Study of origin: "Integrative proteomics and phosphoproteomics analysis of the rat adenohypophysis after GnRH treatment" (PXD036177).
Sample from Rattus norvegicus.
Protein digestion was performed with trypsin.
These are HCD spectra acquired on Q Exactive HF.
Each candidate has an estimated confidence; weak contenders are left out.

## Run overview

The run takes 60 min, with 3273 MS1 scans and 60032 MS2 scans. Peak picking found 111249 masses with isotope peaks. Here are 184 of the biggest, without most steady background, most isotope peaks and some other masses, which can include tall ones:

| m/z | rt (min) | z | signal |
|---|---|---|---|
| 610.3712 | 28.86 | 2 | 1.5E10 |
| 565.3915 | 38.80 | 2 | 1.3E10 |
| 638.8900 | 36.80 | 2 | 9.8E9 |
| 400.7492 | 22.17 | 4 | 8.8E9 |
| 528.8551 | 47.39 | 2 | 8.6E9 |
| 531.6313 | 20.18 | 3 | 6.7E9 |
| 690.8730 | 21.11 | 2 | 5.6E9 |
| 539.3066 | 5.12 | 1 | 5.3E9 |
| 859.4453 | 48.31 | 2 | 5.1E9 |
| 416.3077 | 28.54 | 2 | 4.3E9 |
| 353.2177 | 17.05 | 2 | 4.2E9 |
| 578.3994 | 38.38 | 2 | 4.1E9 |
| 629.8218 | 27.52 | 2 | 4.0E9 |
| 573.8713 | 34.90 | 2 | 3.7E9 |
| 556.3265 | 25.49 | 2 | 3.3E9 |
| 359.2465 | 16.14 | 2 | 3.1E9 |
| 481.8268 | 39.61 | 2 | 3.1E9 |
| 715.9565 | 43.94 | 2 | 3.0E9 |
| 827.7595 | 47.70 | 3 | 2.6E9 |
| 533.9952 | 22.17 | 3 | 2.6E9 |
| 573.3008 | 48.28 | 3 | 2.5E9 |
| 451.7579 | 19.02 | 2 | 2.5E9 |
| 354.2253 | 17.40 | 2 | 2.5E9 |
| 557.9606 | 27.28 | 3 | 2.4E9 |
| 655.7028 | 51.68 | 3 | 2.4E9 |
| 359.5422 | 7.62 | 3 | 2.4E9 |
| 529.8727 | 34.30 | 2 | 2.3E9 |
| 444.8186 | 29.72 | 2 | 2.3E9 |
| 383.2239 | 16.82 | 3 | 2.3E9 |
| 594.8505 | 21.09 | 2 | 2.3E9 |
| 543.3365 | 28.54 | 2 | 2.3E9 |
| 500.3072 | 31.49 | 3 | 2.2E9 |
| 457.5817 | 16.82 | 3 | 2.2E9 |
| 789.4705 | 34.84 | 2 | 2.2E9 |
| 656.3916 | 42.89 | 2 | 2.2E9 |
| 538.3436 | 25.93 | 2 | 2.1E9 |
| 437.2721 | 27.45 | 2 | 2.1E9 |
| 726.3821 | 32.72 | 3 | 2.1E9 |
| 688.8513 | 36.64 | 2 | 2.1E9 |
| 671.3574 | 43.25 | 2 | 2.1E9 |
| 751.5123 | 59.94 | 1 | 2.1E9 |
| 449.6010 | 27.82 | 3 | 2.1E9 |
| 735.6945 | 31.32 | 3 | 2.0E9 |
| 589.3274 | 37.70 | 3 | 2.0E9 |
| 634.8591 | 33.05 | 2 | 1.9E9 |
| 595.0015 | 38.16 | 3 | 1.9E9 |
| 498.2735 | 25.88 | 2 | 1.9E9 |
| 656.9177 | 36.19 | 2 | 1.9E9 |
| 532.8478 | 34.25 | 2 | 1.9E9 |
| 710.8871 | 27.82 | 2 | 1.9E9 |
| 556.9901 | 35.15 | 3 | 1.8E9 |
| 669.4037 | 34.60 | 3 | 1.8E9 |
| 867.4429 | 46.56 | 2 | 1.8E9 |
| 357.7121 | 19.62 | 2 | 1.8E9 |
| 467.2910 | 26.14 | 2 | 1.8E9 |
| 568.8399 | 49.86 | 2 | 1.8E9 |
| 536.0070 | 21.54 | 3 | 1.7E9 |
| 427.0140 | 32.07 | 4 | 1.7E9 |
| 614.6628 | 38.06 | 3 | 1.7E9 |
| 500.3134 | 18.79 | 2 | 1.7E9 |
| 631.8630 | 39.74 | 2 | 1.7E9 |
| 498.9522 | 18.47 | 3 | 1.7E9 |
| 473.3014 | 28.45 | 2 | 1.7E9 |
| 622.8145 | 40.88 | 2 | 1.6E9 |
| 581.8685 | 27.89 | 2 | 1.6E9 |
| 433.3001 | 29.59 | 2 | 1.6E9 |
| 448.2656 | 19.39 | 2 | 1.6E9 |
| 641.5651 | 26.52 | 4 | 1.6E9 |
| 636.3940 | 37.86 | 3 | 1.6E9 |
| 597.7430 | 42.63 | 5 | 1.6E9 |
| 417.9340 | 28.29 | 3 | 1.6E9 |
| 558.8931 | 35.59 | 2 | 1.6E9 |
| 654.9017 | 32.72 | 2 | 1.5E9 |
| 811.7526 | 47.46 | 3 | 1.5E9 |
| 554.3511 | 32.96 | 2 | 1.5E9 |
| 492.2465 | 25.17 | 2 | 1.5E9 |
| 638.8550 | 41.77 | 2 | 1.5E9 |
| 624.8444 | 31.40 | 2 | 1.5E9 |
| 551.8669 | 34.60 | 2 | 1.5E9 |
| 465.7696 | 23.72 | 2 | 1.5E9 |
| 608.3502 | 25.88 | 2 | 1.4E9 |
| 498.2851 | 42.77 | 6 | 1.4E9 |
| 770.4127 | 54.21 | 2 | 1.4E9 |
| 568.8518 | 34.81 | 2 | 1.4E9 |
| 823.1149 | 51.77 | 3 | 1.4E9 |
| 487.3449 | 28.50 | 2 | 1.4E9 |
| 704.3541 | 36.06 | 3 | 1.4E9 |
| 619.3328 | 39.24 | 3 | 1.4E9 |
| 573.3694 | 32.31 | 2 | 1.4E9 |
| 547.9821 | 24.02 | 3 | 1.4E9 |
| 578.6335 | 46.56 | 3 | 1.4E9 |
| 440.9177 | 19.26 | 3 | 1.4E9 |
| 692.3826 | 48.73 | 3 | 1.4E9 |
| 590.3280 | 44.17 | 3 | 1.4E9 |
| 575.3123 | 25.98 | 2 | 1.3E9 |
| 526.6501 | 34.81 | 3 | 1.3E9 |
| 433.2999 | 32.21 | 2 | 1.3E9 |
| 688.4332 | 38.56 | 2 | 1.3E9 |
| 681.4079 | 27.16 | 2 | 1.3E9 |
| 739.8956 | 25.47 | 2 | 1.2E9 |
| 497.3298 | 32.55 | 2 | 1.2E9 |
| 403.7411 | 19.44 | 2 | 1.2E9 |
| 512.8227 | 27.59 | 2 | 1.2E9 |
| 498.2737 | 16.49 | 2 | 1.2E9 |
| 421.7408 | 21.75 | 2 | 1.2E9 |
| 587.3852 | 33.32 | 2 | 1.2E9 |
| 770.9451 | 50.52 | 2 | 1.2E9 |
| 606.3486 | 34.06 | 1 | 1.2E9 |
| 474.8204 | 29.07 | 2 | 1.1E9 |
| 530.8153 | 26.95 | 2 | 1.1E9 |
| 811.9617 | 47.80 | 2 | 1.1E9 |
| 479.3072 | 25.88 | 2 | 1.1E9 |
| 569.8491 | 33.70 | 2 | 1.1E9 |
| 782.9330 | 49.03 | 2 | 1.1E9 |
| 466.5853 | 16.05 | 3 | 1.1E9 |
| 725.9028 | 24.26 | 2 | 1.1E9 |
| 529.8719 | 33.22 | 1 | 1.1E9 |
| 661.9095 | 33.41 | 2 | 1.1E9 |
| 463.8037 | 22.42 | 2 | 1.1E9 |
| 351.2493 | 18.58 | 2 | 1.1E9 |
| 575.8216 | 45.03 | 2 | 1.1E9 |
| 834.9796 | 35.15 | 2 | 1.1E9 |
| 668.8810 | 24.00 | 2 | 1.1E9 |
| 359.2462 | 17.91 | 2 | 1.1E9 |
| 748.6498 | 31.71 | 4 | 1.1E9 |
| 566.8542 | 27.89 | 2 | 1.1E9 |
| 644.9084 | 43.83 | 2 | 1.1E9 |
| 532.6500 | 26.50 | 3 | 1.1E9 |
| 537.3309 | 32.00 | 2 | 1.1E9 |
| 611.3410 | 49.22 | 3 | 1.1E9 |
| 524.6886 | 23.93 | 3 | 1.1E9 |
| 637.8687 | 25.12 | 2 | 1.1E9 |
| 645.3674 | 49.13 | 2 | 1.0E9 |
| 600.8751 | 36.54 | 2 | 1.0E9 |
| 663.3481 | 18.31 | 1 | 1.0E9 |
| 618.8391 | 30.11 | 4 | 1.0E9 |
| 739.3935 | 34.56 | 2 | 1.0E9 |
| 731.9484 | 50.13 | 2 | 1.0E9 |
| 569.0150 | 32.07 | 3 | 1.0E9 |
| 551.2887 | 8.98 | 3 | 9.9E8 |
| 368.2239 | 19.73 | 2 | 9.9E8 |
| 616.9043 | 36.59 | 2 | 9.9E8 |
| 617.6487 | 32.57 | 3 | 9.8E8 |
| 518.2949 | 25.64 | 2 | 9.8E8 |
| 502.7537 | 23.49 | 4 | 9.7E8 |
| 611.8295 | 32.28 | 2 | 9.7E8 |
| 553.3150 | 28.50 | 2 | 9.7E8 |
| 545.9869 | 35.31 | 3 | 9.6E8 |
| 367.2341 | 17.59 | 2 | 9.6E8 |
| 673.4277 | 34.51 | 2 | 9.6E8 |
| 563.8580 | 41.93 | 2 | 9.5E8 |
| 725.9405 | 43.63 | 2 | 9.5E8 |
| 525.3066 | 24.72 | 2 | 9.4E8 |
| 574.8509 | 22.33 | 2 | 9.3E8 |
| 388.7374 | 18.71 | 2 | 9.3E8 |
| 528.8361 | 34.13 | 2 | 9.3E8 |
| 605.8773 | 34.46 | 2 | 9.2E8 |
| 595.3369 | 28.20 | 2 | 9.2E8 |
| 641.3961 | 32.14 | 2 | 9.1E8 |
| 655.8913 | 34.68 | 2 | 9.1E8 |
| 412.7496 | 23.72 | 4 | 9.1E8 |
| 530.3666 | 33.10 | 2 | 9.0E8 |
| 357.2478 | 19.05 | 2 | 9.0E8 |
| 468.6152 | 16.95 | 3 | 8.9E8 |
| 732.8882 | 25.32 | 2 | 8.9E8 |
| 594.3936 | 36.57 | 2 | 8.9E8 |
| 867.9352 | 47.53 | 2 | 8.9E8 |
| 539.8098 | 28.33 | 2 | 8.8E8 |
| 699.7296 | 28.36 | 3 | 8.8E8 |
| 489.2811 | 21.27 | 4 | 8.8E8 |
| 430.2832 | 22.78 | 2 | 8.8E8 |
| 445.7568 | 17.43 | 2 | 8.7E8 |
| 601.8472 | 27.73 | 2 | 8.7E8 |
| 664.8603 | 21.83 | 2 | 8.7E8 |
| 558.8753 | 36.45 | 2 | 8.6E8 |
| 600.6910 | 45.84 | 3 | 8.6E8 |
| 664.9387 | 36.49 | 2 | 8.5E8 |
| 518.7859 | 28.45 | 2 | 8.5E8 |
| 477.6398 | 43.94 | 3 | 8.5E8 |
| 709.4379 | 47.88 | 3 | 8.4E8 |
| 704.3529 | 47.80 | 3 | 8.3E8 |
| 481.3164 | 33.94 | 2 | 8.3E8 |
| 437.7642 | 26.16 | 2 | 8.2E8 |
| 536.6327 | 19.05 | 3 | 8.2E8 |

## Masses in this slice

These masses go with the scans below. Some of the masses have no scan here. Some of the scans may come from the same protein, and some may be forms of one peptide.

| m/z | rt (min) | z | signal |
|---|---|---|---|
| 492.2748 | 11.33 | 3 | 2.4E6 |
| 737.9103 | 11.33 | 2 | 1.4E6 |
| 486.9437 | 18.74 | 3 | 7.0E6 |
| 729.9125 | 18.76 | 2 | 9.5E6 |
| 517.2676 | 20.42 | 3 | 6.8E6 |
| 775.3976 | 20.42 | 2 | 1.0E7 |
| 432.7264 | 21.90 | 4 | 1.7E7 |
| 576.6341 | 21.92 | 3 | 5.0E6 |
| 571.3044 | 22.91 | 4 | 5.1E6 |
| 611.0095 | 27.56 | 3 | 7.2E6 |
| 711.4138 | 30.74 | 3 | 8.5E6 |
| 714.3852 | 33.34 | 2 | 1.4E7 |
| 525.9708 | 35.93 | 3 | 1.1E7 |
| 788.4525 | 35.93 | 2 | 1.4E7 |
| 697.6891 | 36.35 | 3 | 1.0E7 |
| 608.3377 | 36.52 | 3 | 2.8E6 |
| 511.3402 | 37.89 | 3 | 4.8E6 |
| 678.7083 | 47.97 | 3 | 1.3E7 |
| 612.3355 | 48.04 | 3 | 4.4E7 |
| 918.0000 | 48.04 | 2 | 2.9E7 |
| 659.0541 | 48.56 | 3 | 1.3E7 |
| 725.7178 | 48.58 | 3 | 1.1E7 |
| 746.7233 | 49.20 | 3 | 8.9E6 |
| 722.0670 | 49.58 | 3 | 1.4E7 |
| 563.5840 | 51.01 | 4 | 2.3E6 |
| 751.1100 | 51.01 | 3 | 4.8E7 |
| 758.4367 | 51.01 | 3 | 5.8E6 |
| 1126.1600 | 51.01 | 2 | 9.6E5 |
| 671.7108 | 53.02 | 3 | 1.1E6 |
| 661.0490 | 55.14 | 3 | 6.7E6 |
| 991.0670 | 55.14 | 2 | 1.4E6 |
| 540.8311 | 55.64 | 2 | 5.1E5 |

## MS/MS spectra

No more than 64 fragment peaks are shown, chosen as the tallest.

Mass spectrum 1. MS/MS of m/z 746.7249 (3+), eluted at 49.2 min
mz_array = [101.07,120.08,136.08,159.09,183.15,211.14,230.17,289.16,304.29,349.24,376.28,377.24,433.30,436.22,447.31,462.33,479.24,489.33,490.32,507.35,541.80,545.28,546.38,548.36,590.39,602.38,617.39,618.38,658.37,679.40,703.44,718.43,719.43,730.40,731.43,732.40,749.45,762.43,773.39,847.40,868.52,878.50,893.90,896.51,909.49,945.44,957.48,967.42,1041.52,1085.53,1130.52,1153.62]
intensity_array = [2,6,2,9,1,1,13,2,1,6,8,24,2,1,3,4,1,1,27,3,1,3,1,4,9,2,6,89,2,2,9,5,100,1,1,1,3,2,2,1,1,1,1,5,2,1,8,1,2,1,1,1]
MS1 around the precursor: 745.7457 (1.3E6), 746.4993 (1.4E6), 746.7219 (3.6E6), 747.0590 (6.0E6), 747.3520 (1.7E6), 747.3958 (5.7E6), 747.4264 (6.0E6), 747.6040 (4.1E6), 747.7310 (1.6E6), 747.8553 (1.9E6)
Fragment assignments: imm. Q at 101.07, imm. F at 120.08, imm. Y at 136.08, imm. W at 159.09, cleaved tag at 230.17, y2 at 289.16, y8^2 at 479.24, b5-18 at 731.43, b5 at 749.45, a6 at 868.52, b6-18 at 878.50, b6 at 896.51, y8 at 957.48, y9 at 1085.53, b8 at 1153.62
Ranking:
- (+229.16)-VYIGSFWAQPLQNTDNR - 0.90
Protein: EH-domain containing 4 (Ehd4, F7F1H3)

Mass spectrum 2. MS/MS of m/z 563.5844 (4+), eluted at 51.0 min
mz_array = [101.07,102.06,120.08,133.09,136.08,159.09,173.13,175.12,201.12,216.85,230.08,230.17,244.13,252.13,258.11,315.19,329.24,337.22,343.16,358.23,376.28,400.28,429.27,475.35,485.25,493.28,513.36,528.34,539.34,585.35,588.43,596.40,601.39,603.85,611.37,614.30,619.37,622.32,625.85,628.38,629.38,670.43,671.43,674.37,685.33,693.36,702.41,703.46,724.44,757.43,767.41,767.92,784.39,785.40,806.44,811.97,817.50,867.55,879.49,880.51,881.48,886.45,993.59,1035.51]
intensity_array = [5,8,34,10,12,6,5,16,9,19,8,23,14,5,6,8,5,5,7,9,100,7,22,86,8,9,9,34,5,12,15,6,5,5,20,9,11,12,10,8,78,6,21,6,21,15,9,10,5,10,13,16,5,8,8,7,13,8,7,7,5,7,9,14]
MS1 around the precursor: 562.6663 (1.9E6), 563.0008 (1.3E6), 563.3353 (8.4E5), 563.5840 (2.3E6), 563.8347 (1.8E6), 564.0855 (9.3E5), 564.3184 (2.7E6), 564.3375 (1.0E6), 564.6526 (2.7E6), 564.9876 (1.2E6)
Fragment assignments: imm. Q at 101.07, imm. E at 102.06, VT-28 internal at 173.13, VT internal at 201.12, ND internal at 230.08, cleaved tag at 230.17, PPG internal at 252.13, QE internal at 258.11, IND internal at 343.16, b1 at 358.23, y1 at 376.28, b2 at 429.27, y2 at 475.35, PPGLQ internal at 493.28, b3 at 528.34, y3 at 588.43, a4 at 601.39, b4-18 at 611.37, PPGLQE internal at 622.32, b4 at 629.38, y4 at 703.46, y13^2 at 811.97, y5 at 817.50, b7 at 880.51, b8 at 993.59
Ranking:
- (+229.16)-QAVTPPGLQEAINDLVK(+229.16) - 0.99
Protein: Phosphoacetylglucosamine mutase (Pgm3, A6I1U8)

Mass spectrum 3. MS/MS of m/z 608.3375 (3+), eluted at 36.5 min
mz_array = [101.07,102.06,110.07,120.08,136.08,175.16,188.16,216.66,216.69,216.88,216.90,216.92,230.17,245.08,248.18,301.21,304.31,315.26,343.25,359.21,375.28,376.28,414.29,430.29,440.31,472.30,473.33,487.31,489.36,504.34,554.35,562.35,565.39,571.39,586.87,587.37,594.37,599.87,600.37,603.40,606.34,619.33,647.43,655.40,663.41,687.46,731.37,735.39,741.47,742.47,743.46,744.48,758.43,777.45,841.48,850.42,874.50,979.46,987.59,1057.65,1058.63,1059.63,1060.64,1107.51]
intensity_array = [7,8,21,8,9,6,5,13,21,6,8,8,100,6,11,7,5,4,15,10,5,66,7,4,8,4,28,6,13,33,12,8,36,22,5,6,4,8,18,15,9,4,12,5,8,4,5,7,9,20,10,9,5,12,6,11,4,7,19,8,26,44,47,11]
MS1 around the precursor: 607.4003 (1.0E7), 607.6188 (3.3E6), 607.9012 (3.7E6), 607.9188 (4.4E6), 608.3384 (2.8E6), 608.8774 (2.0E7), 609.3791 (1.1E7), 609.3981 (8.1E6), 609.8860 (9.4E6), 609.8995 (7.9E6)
Fragment assignments: imm. Q at 101.07, imm. E at 102.06, imm. F at 120.08, cleaved tag at 230.17, y1 at 376.28, y2-17 at 487.31, y2 at 504.34, y3 at 603.40, b3 at 606.34, b4 at 735.39, b5 at 850.42, b6 at 979.46, b7 at 1107.51
Ranking:
- (+229.16)-FTQEDEQLVQK(+229.16) - 0.99
Protein: NFX1-type zinc finger-containing protein 1 (Znfx1, Q7TP99)

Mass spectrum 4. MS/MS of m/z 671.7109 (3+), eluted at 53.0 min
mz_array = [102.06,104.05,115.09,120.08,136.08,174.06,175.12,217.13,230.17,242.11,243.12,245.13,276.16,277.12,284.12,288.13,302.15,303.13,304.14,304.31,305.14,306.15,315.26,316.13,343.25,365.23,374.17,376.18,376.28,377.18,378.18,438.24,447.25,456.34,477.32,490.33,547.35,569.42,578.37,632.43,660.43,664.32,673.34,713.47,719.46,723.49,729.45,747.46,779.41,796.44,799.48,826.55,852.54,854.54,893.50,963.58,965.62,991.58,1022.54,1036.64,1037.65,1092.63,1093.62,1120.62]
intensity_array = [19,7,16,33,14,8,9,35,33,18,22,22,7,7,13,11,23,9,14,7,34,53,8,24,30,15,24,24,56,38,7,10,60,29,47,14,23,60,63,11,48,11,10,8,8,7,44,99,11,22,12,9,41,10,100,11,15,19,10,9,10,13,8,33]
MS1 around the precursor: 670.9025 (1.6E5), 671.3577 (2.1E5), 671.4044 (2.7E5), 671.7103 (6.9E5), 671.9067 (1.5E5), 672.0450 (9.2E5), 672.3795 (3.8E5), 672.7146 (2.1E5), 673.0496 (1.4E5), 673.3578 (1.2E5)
Fragment assignments: imm. E at 102.06, imm. F at 120.08, PF-28 internal at 217.13, cleaved tag at 230.17, PF internal at 245.13, FE internal at 277.12, PW(+31.99)-28 internal at 288.13, a1 at 315.26, PW(+31.99) internal at 316.13, b1 at 343.25, PFE internal at 374.17, y1 at 376.28, y5-18^2 at 438.24, y5^2 at 447.25, y2 at 477.32, b2 at 490.33, b3 at 547.35, y3 at 578.37, a4 at 632.43, b4 at 660.43, b5-18 at 729.45, b5 at 747.46, y4-17 at 779.41, y4 at 796.44, y5 at 893.50, b7 at 991.58, y6 at 1022.54, a8 at 1092.63, b8 at 1120.62
Ranking:
- (+229.16)-LFGLSPFEPW(+31.99)TTK(+229.16) - 0.90
Protein: NADH dehydrogenase [ubiquinone] 1 alpha subcomplex subunit 9, mitochondrial (Ndufa9, Q5BK63)

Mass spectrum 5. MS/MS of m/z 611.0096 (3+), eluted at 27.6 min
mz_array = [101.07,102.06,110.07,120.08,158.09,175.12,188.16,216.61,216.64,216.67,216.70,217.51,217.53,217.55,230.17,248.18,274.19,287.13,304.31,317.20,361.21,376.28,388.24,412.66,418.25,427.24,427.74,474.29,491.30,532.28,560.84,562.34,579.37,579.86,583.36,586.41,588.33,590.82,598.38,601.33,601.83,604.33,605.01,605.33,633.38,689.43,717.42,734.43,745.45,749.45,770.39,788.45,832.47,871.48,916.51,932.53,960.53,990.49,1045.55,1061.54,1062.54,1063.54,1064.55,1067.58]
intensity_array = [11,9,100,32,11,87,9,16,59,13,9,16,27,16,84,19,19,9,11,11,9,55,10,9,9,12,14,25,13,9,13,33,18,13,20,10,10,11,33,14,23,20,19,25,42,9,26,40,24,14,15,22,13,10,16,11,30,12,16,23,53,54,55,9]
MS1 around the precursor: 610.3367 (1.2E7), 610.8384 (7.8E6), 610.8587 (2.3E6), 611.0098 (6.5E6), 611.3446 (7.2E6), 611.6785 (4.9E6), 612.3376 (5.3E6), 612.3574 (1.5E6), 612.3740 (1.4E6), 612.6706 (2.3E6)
Fragment assignments: imm. Q at 101.07, imm. H at 110.07, imm. F at 120.08, cleaved tag at 230.17, y1 at 376.28, b2 at 388.24, y6-18^2 at 427.24, y2 at 491.30, y3 at 562.34, b9-18^2 at 590.82, b4 at 598.38, p-18^3 at 605.01, p-17^3 at 605.33, y4 at 633.38, y5 at 734.43, b5 at 745.45, b6 at 832.47, y6 at 871.48, b7 at 960.53
Ranking:
- (+229.16)-ASPLFSQHTAADK(+229.16) - 0.99
Protein: Pre-rRNA-processing protein TSR1 homolog (Tsr1, D3ZEM8)

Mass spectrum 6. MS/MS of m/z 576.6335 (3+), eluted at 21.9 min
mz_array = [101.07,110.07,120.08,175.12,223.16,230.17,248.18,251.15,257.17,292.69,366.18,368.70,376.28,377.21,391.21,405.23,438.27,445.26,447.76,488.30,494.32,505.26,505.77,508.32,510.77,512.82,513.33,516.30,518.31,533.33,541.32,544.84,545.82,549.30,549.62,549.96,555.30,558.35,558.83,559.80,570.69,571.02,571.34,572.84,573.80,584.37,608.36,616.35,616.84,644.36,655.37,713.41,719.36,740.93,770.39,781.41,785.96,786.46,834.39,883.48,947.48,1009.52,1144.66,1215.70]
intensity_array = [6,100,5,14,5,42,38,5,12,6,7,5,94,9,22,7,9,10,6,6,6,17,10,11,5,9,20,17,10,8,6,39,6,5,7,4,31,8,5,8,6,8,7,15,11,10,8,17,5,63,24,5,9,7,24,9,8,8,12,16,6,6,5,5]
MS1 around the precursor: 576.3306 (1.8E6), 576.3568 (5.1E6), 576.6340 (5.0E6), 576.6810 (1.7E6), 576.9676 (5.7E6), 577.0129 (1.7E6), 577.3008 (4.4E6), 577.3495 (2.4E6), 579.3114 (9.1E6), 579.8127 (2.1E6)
Fragment assignments: imm. Q at 101.07, imm. H at 110.07, imm. F at 120.08, y1 at 175.12, cleaved tag at 230.17, HLD internal at 366.18, b5^2 at 391.21, y3-64 at 405.23, b2 at 445.26, b6^2 at 447.76, a3 at 488.30, b7^2 at 505.26, b3 at 516.30, y4-64 at 518.31, p-64^3 at 555.30, b8^2 at 573.80, b4 at 644.36, y5-64 at 655.37, y5 at 719.36, y6-64 at 770.39, b5 at 781.41, y6 at 834.39, y7-64 at 883.48, y7 at 947.48, b7 at 1009.52
Ranking:
- (+229.16)-TNAQHLDHIM(+15.99)FR - 0.99
Protein: Phosphoacetylglucosamine mutase (Pgm3, A6I1U8)

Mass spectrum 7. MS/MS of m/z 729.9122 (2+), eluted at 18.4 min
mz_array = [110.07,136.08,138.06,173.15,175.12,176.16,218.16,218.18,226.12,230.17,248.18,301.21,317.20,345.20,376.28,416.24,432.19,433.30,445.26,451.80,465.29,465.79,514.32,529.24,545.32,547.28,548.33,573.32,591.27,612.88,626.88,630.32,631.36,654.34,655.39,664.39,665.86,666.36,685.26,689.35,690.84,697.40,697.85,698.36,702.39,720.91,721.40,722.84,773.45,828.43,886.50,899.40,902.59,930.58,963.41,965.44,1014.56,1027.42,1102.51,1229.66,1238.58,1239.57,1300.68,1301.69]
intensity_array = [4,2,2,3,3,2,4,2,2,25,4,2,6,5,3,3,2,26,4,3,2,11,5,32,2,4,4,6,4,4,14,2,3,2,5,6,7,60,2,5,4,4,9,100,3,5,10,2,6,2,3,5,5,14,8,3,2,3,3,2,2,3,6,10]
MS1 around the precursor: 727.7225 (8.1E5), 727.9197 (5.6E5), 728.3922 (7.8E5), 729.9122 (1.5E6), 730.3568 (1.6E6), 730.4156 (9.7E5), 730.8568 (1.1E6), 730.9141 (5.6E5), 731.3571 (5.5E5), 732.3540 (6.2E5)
Fragment assignments: cleaved tag at 230.17, b1 at 317.20, y4 at 432.19, b2 at 445.26, b4^2 at 465.79, b5^2 at 514.32, y5 at 529.24, a3 at 545.32, b3 at 573.32, b7^2 at 626.88, b8^2 at 655.39, p-18^2 at 720.91, p-17^2 at 721.40, y6 at 886.50, a4 at 902.59, b4 at 930.58, y7 at 1014.56
Ranking:
- (+229.16)-SQQK(+229.16)PPQGM - 0.99
Protein: Phosphoacetylglucosamine mutase (Pgm3, A6I1U8)

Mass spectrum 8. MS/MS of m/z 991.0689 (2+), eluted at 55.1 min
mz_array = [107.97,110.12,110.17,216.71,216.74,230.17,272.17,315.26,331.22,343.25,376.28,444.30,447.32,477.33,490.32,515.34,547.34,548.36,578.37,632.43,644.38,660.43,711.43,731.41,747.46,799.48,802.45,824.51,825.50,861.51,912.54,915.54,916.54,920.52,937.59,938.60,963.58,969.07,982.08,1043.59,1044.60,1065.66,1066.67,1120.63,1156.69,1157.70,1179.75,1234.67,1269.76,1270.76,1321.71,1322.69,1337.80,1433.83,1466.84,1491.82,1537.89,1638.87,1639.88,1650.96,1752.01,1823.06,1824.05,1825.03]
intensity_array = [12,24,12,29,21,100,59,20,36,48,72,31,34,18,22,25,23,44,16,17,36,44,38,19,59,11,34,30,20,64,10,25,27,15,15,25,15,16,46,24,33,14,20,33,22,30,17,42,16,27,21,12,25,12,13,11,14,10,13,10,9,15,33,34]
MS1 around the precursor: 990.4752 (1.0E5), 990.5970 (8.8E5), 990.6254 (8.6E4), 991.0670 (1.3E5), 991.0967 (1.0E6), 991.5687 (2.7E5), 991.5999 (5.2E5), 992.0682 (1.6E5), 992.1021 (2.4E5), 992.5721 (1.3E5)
Relative to scan 4, this peptide measures about 31.99 Da lighter. The peaks in common include that scan's b2, b3, b4, b5, b8, y1, y2 and y3. Moved by the same mass: that scan's y5 to 861.51.
Fragment assignments: cleaved tag at 230.17, a1 at 315.26, b1 at 343.25, y1 at 376.28, y2 at 477.33, b2 at 490.32, b3 at 547.34, y3 at 578.37, a4 at 632.43, b4 at 660.43, b5 at 747.46, y5 at 861.51, b8 at 1120.63, y8 at 1234.67, y9 at 1321.71, y11 at 1491.82, y12 at 1638.87, y12 isotope at 1639.88
Ranking:
- (+229.16)-LFGLSPFEPWTTK(+229.16) - 0.99
Protein: NADH dehydrogenase [ubiquinone] 1 alpha subcomplex subunit 9, mitochondrial (Ndufa9, Q5BK63)

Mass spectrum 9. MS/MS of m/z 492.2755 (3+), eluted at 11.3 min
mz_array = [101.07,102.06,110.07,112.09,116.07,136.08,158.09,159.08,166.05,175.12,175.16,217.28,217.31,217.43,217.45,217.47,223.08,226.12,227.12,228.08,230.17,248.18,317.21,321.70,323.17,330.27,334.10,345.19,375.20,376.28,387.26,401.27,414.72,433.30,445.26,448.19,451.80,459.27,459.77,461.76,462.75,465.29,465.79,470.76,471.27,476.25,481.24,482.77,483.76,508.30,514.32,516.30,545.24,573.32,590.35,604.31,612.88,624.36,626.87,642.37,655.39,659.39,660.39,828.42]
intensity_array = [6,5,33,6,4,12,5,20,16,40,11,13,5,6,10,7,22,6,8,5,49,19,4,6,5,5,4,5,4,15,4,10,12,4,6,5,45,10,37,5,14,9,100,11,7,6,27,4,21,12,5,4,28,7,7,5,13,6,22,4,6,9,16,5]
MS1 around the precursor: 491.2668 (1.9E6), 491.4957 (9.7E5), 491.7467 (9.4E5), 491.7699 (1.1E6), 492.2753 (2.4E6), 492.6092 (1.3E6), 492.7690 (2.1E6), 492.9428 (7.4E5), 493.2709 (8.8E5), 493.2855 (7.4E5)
Compared with scan 7, this peptide measures about 15.99 Da heavier. Recurring here: scan 7's b1, b2, b3, b4^2, b5^2, b7^2 and b8^2. Moved by the same mass: that scan's y4 to 448.19, y5 to 545.24.
Fragment assignments: imm. Q at 101.07, y1-64 at 102.06, y2-64 at 159.08, y1 at 166.05, y2 at 223.08, cleaved tag at 230.17, b1 at 317.21, PPQ internal at 323.17, y3-17 at 334.10, b2 at 445.26, y4 at 448.19, b4^2 at 465.79, y5-64 at 481.24, b5^2 at 514.32, y5 at 545.24, b3 at 573.32, b7^2 at 626.87, b8^2 at 655.39
Ranking:
- (+229.16)-SQQK(+229.16)PPQGM(+15.99) - 0.99
Protein: Phosphoacetylglucosamine mutase (Pgm3, A6I1U8)

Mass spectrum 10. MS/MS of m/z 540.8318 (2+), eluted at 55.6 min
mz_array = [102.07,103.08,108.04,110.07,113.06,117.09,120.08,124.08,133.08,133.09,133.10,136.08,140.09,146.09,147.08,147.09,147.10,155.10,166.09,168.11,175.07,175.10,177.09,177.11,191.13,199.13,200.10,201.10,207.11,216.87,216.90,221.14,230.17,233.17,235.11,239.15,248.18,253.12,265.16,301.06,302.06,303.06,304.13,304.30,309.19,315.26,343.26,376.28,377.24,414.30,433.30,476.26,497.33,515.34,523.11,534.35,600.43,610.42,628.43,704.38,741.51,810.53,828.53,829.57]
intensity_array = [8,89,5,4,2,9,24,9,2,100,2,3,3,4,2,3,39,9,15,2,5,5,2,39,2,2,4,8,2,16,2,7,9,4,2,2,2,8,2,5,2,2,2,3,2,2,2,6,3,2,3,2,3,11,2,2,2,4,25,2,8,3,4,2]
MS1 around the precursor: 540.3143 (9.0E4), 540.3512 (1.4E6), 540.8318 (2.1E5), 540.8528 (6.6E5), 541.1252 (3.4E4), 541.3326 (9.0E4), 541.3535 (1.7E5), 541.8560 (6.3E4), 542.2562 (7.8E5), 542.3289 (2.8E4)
Fragment assignments: imm. F at 120.08, y1 at 166.09, cleaved tag at 230.17, y2-18 at 235.11, y2 at 253.12, a1 at 315.26, b1 at 343.26, b2 at 414.30, b3-18 at 497.33, b3 at 515.34, b4-18 at 610.42, b4 at 628.43, b5 at 741.51, b6-18 at 810.53, b6 at 828.53
Ranking:
- (+229.16)-IATLISSF - 0.99
Protein: Phosphoacetylglucosamine mutase (Pgm3, A6I1U8)

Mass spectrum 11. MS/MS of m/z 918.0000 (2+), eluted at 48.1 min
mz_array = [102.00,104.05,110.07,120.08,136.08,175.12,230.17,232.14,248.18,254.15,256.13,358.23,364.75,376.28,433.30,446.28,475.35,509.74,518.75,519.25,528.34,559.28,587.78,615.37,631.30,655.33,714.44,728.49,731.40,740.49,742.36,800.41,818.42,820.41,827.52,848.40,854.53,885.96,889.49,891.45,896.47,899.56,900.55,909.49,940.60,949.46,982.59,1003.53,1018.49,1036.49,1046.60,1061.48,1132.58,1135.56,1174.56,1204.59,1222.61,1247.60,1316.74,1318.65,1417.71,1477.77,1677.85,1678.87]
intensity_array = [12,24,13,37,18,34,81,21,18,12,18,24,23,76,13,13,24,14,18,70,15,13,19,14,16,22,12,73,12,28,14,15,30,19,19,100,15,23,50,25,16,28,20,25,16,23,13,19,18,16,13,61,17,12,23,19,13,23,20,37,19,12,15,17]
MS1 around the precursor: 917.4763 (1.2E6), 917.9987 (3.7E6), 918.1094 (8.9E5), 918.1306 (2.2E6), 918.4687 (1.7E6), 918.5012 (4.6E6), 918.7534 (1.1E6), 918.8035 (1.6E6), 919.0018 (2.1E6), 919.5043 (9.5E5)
Fragment assignments: imm. F at 120.08, y1 at 175.12, cleaved tag at 230.17, y2 at 232.14, b1 at 358.23, y5 at 519.25, b3 at 528.34, b4 at 615.37, b6 at 827.52, p-17^2 at 909.49, b7 at 940.60, b10 at 1316.74, y14 at 1477.77
Ranking:
- (+229.16)-QGLSVLLFNDGTEGR - 0.99
Protein: Phosphoacetylglucosamine mutase (Pgm3, A6I1U8)

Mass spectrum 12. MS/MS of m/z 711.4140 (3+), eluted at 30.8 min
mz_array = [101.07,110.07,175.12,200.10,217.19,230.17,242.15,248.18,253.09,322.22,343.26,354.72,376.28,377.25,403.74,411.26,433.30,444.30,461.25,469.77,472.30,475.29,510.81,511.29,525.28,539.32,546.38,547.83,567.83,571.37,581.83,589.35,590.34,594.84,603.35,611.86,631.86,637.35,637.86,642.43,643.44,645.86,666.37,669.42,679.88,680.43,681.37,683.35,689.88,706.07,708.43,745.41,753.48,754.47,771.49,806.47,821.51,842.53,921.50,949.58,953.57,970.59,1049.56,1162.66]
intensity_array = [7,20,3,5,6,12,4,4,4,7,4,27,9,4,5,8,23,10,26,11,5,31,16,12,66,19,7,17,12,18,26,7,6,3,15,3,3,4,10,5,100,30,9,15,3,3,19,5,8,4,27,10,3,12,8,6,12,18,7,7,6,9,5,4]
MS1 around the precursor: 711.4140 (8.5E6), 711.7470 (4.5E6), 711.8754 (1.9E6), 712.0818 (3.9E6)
Fragment assignments: imm. Q at 101.07, imm. H at 110.07, QA internal at 200.10, cleaved tag at 230.17, QI internal at 242.15, HD internal at 253.09, y4^2 at 322.22, b1 at 343.26, y1 at 376.28, b5^2 at 403.74, y2 at 433.30, b2 at 444.30, b6^2 at 461.25, b7^2 at 525.28, y3 at 546.38, b8^2 at 581.83, y4 at 643.44, b9^2 at 645.86, b4 at 669.42, b10^2 at 681.37, b11^2 at 745.41, y5-17 at 754.47, y5 at 771.49, b5 at 806.47, y6 at 842.53, b6 at 921.50, y7-17 at 953.57, y7 at 970.59, b7 at 1049.56
Ranking:
- (+229.16)-LTPQHDQIQAQPLGK(+229.16) - 0.99
Protein: 5'-(N(7)-methylguanosine 5'-triphospho)-[mRNA] hydrolase (Dcp1a, D4AE80)

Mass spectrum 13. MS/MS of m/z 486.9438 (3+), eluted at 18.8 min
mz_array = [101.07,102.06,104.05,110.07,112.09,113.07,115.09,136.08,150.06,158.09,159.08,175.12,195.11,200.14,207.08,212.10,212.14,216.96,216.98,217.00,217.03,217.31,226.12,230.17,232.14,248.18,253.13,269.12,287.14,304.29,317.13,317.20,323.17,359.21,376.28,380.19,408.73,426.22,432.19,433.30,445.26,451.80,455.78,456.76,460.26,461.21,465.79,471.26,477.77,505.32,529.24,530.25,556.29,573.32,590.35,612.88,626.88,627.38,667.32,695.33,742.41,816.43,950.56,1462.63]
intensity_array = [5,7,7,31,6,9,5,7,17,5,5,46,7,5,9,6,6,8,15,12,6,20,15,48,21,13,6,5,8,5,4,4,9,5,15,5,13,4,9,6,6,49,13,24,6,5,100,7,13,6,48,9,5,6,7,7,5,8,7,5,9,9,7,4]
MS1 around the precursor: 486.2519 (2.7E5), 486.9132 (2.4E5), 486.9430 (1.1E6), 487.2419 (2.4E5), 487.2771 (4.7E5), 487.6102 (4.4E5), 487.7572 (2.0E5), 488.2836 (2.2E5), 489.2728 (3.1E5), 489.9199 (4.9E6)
Same neutral mass as scan 7, at another charge and at about the same time. Shared peaks include that scan's b1, b2, b3, b4^2, b7^2, y4 and y5.
Fragment assignments: imm. Q at 101.07, imm. M at 104.05, y1 at 150.06, y2 at 207.08, cleaved tag at 230.17, y3-18 at 317.13, b1 at 317.20, PPQ internal at 323.17, PPQG internal at 380.19, y4 at 432.19, b2 at 445.26, b4^2 at 465.79, b5-18^2 at 505.32, y5 at 529.24, b3-17 at 556.29, b3 at 573.32, b7^2 at 626.88
Ranking:
- (+229.16)-SQQK(+229.16)PPQGM - 0.99
Protein: Phosphoacetylglucosamine mutase (Pgm3, A6I1U8)

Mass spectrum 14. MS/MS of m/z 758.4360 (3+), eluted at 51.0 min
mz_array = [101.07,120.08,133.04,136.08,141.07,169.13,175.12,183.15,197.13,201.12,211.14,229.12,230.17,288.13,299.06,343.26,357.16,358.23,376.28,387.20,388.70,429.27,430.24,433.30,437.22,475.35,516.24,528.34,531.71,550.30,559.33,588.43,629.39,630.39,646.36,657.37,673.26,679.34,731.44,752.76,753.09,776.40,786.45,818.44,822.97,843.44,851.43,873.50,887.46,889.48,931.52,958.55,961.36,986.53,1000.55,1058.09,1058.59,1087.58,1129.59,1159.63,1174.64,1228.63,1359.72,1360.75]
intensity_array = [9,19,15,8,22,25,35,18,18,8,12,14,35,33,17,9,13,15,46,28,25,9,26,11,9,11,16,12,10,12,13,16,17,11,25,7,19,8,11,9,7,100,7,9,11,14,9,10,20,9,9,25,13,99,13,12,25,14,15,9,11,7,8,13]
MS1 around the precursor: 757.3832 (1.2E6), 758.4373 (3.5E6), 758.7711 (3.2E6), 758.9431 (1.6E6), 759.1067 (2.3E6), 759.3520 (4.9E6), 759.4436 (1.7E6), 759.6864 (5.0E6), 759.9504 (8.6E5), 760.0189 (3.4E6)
Fragment assignments: imm. Q at 101.07, cleaved tag at 230.17, b1 at 358.23, y1 at 376.28, b2 at 429.27, y2 at 475.35, b3 at 528.34, y3 at 588.43, b4 at 629.39, p-17^3 at 752.76, y13^2 at 822.97, y14^2 at 873.50, y16^2 at 958.55
Ranking:
- (+229.16)-QAVTPPGLQEAINDLVK(+229.16) plus a sodium ion in place of a proton (+21.982 Da), site not determined - 0.40
Protein: Phosphoacetylglucosamine mutase (Pgm3, A6I1U8), if the peptide is right

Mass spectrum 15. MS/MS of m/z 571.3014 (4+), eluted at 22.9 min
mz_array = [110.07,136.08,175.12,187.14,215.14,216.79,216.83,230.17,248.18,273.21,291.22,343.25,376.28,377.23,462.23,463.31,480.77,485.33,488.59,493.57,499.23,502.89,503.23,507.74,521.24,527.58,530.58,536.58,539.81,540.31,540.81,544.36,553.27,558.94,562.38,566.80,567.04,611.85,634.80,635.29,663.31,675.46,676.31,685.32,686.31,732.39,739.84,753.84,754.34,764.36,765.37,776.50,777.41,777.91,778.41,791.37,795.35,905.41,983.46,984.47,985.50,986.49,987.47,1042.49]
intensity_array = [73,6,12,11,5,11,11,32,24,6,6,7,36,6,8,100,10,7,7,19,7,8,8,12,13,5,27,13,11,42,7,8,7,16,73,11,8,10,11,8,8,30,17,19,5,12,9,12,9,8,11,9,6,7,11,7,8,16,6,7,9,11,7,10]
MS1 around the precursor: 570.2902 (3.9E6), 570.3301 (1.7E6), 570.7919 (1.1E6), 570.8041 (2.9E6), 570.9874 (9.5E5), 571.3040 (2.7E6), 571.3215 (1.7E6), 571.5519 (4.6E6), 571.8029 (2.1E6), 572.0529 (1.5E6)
Fragment assignments: imm. H at 110.07, TL-28 internal at 187.14, TL internal at 215.14, cleaved tag at 230.17, b1 at 343.25, y1 at 376.28, y2 at 463.31, b10^3 at 502.89, b10^3 isotope at 503.23, b11^3 at 536.58, y3-18 at 544.36, y3 at 562.38, p-18^4 at 566.80, p-17^4 at 567.04, y9-18^2 at 611.85, b8^2 at 634.80, b3 at 663.31, y4 at 675.46, b9-18^2 at 676.31, b9^2 at 685.32, b10^2 at 753.84, y5 at 776.50, b4 at 791.37, b11-18^2 at 795.35, b5 at 905.41, b6 at 1042.49
Ranking:
- (+229.16)-LC(+57.02)C(+57.02)QNHPETHTLVSK(+229.16) - 0.99
Protein: NFX1-type zinc finger-containing protein 1 (Znfx1, Q7TP99)

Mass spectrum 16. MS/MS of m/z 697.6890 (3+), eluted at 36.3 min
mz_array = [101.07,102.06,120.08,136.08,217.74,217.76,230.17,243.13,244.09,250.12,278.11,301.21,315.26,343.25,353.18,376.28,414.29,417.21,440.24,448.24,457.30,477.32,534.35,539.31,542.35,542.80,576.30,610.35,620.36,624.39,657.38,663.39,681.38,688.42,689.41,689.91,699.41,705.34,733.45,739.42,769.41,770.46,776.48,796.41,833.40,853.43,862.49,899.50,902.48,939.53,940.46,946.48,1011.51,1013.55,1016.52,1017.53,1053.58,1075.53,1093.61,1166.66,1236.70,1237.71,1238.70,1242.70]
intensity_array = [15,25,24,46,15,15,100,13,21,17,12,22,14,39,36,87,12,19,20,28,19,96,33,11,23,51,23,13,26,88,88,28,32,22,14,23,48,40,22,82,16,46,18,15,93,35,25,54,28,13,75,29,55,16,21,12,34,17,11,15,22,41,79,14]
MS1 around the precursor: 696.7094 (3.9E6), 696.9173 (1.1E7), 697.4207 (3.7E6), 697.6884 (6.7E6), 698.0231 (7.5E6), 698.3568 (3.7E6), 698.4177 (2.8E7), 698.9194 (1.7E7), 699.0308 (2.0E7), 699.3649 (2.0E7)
Fragment assignments: imm. Q at 101.07, imm. E at 102.06, imm. F at 120.08, imm. Y at 136.08, cleaved tag at 230.17, b1 at 301.21, y1 at 376.28, b2 at 448.24, y2 at 477.32, b3 at 576.30, y3 at 624.39, b4 at 705.34, y4 at 739.42, b5-64 at 769.41, b5 at 833.40, y5 at 902.48, b6 at 946.48, y6 at 1016.52, b7 at 1075.53
Ranking:
- (+229.16)-AM(+15.99)QEQLENYDFTK(+229.16) - 0.99
Protein: EH-domain containing 4 (Ehd4, F7F1H3)

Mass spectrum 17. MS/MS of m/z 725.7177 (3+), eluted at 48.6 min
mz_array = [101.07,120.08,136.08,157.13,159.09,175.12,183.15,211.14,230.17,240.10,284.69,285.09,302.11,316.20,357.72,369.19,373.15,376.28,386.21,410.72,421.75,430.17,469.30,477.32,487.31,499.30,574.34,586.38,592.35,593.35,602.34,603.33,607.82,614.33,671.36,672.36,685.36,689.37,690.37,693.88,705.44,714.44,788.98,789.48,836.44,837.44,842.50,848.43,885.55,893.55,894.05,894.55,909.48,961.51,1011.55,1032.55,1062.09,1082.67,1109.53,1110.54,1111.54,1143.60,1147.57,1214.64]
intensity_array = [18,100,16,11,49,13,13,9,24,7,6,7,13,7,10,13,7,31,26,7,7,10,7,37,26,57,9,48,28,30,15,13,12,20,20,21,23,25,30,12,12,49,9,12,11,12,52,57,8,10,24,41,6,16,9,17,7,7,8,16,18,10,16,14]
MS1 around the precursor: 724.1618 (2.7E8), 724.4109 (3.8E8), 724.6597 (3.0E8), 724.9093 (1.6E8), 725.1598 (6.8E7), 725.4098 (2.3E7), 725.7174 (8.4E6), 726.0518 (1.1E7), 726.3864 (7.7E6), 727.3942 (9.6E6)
Fragment assignments: imm. Q at 101.07, imm. Y at 136.08, imm. W at 159.09, y1 at 175.12, LP-28 internal at 183.15, LP internal at 211.14, cleaved tag at 230.17, WD internal at 302.11, y3-17 at 369.19, WDA internal at 373.15, y3 at 386.21, QWD internal at 430.17, b3-18 at 469.30, b3 at 487.31, y4 at 499.30, b4 at 586.38, y5 at 614.33, y6 at 685.36, b5 at 714.44, b6 at 842.50, y7 at 848.43, y8 at 961.51, b7-17 at 1011.55, y9 at 1032.55, b8 at 1143.60, y10 at 1147.57, b9 at 1214.64
Ranking:
- (+229.16)-GLSVQQWDAIYADLPNR - 0.99
Protein: Phosphoacetylglucosamine mutase (Pgm3, A6I1U8)
Probable second peptide in the scan: (+229.16)-AATESFASDPILYRPVAVALDTK(+229.16) [z=4] - y1 at 376.28, y2 at 477.32, y3 at 592.35, b4 at 602.34, b5 at 689.37, b6 at 836.44, b9 at 1109.53

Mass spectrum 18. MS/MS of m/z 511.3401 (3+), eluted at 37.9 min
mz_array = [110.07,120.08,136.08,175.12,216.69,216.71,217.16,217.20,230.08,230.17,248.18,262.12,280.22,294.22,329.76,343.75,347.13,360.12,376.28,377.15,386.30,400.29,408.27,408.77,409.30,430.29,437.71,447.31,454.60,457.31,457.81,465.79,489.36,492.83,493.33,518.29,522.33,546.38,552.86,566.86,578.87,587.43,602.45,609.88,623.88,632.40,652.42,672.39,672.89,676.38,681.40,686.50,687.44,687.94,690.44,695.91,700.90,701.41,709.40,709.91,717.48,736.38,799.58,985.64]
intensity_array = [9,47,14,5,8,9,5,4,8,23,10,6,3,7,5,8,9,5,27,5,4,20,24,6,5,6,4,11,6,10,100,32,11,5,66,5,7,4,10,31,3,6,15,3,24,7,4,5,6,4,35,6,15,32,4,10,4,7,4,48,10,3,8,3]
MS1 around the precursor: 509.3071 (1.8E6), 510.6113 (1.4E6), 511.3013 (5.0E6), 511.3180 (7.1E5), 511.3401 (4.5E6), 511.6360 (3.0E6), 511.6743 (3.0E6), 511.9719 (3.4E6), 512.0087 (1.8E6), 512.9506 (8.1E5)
Fragment assignments: cleaved tag at 230.17, b1^2 at 294.22, y1 at 376.28, b3^2 at 408.27, b4^2 at 465.79, y2 at 489.36, b5^2 at 522.33, b6^2 at 578.87, b1 at 587.43, y3 at 602.45, y4 at 717.48
Ranking:
- (+229.16)-K(+229.16)LN(+0.98)DLIK(+229.16) - 0.95
Protein: EH-domain containing 4 (Ehd4, F7F1H3) (or a close relative)

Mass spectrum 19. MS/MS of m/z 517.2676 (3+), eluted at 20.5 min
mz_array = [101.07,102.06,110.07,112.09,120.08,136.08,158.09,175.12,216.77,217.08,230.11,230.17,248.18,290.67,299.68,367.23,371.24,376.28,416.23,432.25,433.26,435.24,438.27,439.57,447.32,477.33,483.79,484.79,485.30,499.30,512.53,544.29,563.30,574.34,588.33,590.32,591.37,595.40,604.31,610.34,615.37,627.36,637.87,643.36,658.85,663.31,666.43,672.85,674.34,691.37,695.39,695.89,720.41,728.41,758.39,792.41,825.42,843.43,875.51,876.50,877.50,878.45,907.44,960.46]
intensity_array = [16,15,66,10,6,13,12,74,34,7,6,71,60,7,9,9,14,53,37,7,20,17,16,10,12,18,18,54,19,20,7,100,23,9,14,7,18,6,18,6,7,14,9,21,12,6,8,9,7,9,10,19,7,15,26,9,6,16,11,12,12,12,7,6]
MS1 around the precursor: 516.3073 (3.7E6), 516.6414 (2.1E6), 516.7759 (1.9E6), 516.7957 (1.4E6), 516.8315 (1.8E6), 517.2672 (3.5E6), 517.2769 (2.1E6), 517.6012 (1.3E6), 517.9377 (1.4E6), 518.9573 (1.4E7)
Fragment assignments: imm. Q at 101.07, imm. R-17 at 112.09, y1-17 at 158.09, y1 at 175.12, cleaved tag at 230.17, y3-64 at 371.24, b2 at 416.23, y3 at 435.24, y4-64 at 499.30, b3 at 544.29, y4 at 563.30, a4 at 615.37, y5-64 at 627.36, b4 at 643.36, y5 at 691.37, y6-64 at 728.41, b5 at 758.39, y6 at 792.41, y7-64 at 843.43, y7 at 907.44
Ranking:
- (+229.16)-ADQVDTQQLM(+15.99)R - 0.99
Protein: EH-domain containing 4 (Ehd4, F7F1H3)

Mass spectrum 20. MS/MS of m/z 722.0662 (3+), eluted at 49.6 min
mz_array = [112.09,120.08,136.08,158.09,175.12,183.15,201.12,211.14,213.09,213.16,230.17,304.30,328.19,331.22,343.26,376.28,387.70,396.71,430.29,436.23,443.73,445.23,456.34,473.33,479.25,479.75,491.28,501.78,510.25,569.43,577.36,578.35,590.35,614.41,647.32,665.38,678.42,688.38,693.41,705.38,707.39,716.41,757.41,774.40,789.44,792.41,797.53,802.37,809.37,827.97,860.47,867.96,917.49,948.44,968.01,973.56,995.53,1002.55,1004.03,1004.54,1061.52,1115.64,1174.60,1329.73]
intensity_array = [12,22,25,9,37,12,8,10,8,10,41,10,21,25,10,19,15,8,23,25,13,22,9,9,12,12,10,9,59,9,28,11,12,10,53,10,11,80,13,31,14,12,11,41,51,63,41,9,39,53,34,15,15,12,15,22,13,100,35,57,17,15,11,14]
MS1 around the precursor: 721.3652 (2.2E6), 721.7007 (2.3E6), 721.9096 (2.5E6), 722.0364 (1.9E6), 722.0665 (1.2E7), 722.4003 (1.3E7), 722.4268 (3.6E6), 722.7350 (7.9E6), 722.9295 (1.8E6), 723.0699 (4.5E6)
Fragment assignments: imm. R-17 at 112.09, imm. F at 120.08, y1-17 at 158.09, y1 at 175.12, cleaved tag at 230.17, b1 at 331.22, b2 at 430.29, y4 at 510.25, b3 at 577.36, b10^2 at 678.42, y12^2 at 688.38, b5 at 789.44, y7 at 809.37, b13^2 at 827.97, b6 at 860.47, y15^2 at 867.96, y16^2 at 917.49, y8-17 at 948.44, b7 at 973.56, y9-17 at 1061.52, y10-17 at 1174.60
Ranking:
- (+229.16)-TVFPDAIIIRPSDMFGR - 0.99
Protein: NADH dehydrogenase [ubiquinone] 1 alpha subcomplex subunit 9, mitochondrial (Ndufa9, Q5BK63)

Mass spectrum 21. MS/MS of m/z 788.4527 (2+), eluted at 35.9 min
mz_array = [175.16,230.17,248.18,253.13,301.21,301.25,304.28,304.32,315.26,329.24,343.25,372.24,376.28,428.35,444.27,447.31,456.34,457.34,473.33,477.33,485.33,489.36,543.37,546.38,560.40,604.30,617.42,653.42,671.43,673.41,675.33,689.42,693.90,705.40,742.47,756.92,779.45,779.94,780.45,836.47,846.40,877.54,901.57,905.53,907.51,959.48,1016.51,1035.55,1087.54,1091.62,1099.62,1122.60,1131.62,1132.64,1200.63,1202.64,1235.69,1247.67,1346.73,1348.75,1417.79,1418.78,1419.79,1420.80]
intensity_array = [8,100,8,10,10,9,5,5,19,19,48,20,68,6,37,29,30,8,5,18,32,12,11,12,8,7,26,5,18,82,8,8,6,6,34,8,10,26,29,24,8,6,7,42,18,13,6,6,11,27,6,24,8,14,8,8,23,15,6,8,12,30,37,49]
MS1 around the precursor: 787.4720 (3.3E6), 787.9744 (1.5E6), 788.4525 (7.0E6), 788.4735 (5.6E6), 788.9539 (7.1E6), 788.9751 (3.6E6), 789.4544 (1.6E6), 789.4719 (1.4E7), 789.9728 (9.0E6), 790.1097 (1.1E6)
Fragment assignments: cleaved tag at 230.17, a1 at 301.25, b1 at 329.24, y1 at 376.28, b2 at 444.27, y2 at 489.36, y3-17 at 543.37, y3 at 560.40, b3 at 604.30, y4 at 617.42, b4 at 675.33, p-18^2 at 779.45, p-17^2 at 779.94, p-17^2 isotope at 780.45, b6 at 846.40, y7 at 901.57, b7 at 959.48, b8 at 1016.51, b9 at 1087.54, y9 at 1132.64, b10 at 1200.63, y10 at 1247.67
Ranking:
- (+229.16)-VDC(+57.02)ANGIGALK(+229.16) - 0.99
Protein: Phosphoacetylglucosamine mutase (Pgm3, A6I1U8)

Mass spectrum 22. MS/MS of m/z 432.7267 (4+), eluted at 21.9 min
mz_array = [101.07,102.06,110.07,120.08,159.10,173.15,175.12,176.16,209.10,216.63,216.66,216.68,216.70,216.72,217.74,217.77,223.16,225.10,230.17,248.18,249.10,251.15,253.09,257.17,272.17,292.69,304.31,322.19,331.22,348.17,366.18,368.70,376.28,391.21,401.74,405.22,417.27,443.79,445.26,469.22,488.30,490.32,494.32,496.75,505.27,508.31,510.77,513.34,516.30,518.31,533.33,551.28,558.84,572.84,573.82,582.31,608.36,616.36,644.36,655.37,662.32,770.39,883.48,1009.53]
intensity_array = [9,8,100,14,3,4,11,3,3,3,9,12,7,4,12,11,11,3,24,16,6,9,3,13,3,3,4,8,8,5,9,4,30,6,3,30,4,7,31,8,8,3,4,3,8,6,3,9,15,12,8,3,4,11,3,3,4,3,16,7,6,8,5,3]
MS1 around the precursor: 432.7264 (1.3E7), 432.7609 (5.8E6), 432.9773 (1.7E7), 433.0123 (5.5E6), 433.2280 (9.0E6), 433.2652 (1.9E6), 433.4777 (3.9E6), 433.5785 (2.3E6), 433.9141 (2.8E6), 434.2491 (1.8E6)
Same neutral mass as scan 6, in a different charge state and at about the same time. Recurring here: that scan's b2, b3, b4, b5^2, b7, b7^2 and y1.
Fragment assignments: imm. Q at 101.07, imm. H at 110.07, imm. F at 120.08, y1 at 175.12, cleaved tag at 230.17, y2 at 322.19, b1 at 331.22, HLD internal at 366.18, b5^2 at 391.21, y3-64 at 405.22, a2 at 417.27, b2 at 445.26, y3 at 469.22, a3 at 488.30, b7-17^2 at 496.75, b7^2 at 505.27, b3 at 516.30, y4-64 at 518.31, y4 at 582.31, a4 at 616.36, b4 at 644.36, y5-64 at 655.37, y6-64 at 770.39, y7-64 at 883.48, b7 at 1009.53
Ranking:
- (+229.16)-TNAQHLDHIM(+15.99)FR - 0.99
Protein: Phosphoacetylglucosamine mutase (Pgm3, A6I1U8)

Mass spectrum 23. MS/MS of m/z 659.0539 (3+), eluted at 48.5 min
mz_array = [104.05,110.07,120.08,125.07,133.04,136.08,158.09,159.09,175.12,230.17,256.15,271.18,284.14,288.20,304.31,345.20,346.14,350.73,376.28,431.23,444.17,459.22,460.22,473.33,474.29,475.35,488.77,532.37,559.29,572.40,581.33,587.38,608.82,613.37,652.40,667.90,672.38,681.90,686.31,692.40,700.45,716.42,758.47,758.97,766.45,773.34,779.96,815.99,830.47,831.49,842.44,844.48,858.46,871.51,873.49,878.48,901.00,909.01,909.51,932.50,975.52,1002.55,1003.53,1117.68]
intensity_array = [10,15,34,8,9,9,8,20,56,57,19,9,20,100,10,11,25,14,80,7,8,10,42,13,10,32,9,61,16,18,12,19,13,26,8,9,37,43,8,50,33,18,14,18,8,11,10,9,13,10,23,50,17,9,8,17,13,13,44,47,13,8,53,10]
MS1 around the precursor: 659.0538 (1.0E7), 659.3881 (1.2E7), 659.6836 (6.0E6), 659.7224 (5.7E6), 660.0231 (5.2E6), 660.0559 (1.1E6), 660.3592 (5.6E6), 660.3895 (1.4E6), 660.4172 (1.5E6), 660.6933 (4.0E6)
Fragment assignments: imm. F at 120.08, y1-17 at 158.09, imm. W at 159.09, y1 at 175.12, cleaved tag at 230.17, y2-17 at 271.18, y2 at 288.20, b1 at 345.20, b2 at 460.22, b3 at 559.29, y5 at 613.37, y8^2 at 652.40, b4 at 672.38, b7^2 at 681.90, y10^2 at 758.47, y10^2 isotope at 758.97, b9^2 at 779.96, y11^2 at 815.99, b10^2 at 844.48, b5 at 858.46
Ranking:
- (+229.16)-DDVLWFK(+229.16)PVELR - 0.99
Protein: Pre-rRNA-processing protein TSR1 homolog (Tsr1, D3ZEM8)

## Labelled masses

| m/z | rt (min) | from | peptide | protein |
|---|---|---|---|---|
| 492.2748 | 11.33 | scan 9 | (+229.16)-SQQK(+229.16)PPQGM(+15.99) | Pgm3 |
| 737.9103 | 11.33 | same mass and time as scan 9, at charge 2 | (+229.16)-SQQK(+229.16)PPQGM(+15.99) | Pgm3 |
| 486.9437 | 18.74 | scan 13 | (+229.16)-SQQK(+229.16)PPQGM | Pgm3 |
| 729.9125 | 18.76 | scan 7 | (+229.16)-SQQK(+229.16)PPQGM | Pgm3 |
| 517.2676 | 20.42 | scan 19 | (+229.16)-ADQVDTQQLM(+15.99)R | Ehd4 |
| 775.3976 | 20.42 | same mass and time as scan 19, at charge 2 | (+229.16)-ADQVDTQQLM(+15.99)R | Ehd4 |
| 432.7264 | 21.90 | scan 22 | (+229.16)-TNAQHLDHIM(+15.99)FR | Pgm3 |
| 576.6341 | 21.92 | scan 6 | (+229.16)-TNAQHLDHIM(+15.99)FR | Pgm3 |
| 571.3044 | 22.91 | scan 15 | (+229.16)-LC(+57.02)C(+57.02)QNHPETHTLVSK(+229.16) | Znfx1 |
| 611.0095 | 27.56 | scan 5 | (+229.16)-ASPLFSQHTAADK(+229.16) | Tsr1 |
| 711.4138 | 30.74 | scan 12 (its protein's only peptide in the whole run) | (+229.16)-LTPQHDQIQAQPLGK(+229.16) | Dcp1a (rests on one peptide) |
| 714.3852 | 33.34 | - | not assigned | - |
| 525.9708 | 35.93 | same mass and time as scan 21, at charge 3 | (+229.16)-VDC(+57.02)ANGIGALK(+229.16) | Pgm3 |
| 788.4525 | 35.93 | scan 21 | (+229.16)-VDC(+57.02)ANGIGALK(+229.16) | Pgm3 |
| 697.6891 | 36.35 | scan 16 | (+229.16)-AM(+15.99)QEQLENYDFTK(+229.16) | Ehd4 |
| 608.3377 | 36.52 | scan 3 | (+229.16)-FTQEDEQLVQK(+229.16) | Znfx1 |
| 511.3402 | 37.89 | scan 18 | (+229.16)-K(+229.16)LN(+0.98)DLIK(+229.16) | Ehd4 (or a close relative) |
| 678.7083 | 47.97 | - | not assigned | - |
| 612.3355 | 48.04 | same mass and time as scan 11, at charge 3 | (+229.16)-QGLSVLLFNDGTEGR | Pgm3 |
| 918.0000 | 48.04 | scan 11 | (+229.16)-QGLSVLLFNDGTEGR | Pgm3 |
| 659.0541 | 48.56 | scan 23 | (+229.16)-DDVLWFK(+229.16)PVELR | Tsr1 |
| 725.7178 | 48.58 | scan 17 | (+229.16)-GLSVQQWDAIYADLPNR | Pgm3 |
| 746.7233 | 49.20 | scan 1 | (+229.16)-VYIGSFWAQPLQNTDNR | Ehd4 |
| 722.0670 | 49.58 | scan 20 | (+229.16)-TVFPDAIIIRPSDMFGR | Ndufa9 |
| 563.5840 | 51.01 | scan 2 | (+229.16)-QAVTPPGLQEAINDLVK(+229.16) | Pgm3 |
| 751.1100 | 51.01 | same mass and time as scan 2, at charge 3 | (+229.16)-QAVTPPGLQEAINDLVK(+229.16) | Pgm3 |
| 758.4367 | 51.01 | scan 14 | (+229.16)-QAVTPPGLQEAINDLVK(+229.16) with a sodium ion in place of a proton (+21.982 Da) (unlocalised) (only a guess) | Pgm3, if the peptide is right |
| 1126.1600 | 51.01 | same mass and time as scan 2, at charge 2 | (+229.16)-QAVTPPGLQEAINDLVK(+229.16) | Pgm3 |
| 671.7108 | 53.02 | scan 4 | (+229.16)-LFGLSPFEPW(+31.99)TTK(+229.16) | Ndufa9 |
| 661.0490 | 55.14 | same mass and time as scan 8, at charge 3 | (+229.16)-LFGLSPFEPWTTK(+229.16) | Ndufa9 |
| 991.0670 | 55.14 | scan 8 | (+229.16)-LFGLSPFEPWTTK(+229.16) | Ndufa9 |
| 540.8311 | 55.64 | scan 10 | (+229.16)-IATLISSF | Pgm3 |

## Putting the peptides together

- Scans 1, 16, 18 and 19: 4 peptides of EH-domain containing 4 (Ehd4, F7F1H3). These scans cover residues 224-234, 255-271, 296-302 and 361-373 of its 541 residues. 1 of the peptides could also come from a close relative.
- Scans 2, 6, 7, 9, 10, 11, 13, 17, 21 and 22: 7 peptides of Phosphoacetylglucosamine mutase (Pgm3, A6I1U8). These scans cover residues 30-41, 210-220, 230-244, 256-264, 301-308, 434-450 and 470-486 of its 552 residues. Scan 14 may belong here too.
- Scans 3 and 15: 2 peptides of NFX1-type zinc finger-containing protein 1 (Znfx1, Q7TP99). These scans cover residues 1366-1380 and 1902-1912 of its 2018 residues.
- Scans 4, 8 and 20: 2 peptides of NADH dehydrogenase [ubiquinone] 1 alpha subcomplex subunit 9, mitochondrial (Ndufa9, Q5BK63). These scans cover residues 193-209 and 304-316 of its 377 residues.
- Scans 5 and 23: 2 peptides of Pre-rRNA-processing protein TSR1 homolog (Tsr1, D3ZEM8). These scans cover residues 633-645 and 729-740 of its 812 residues.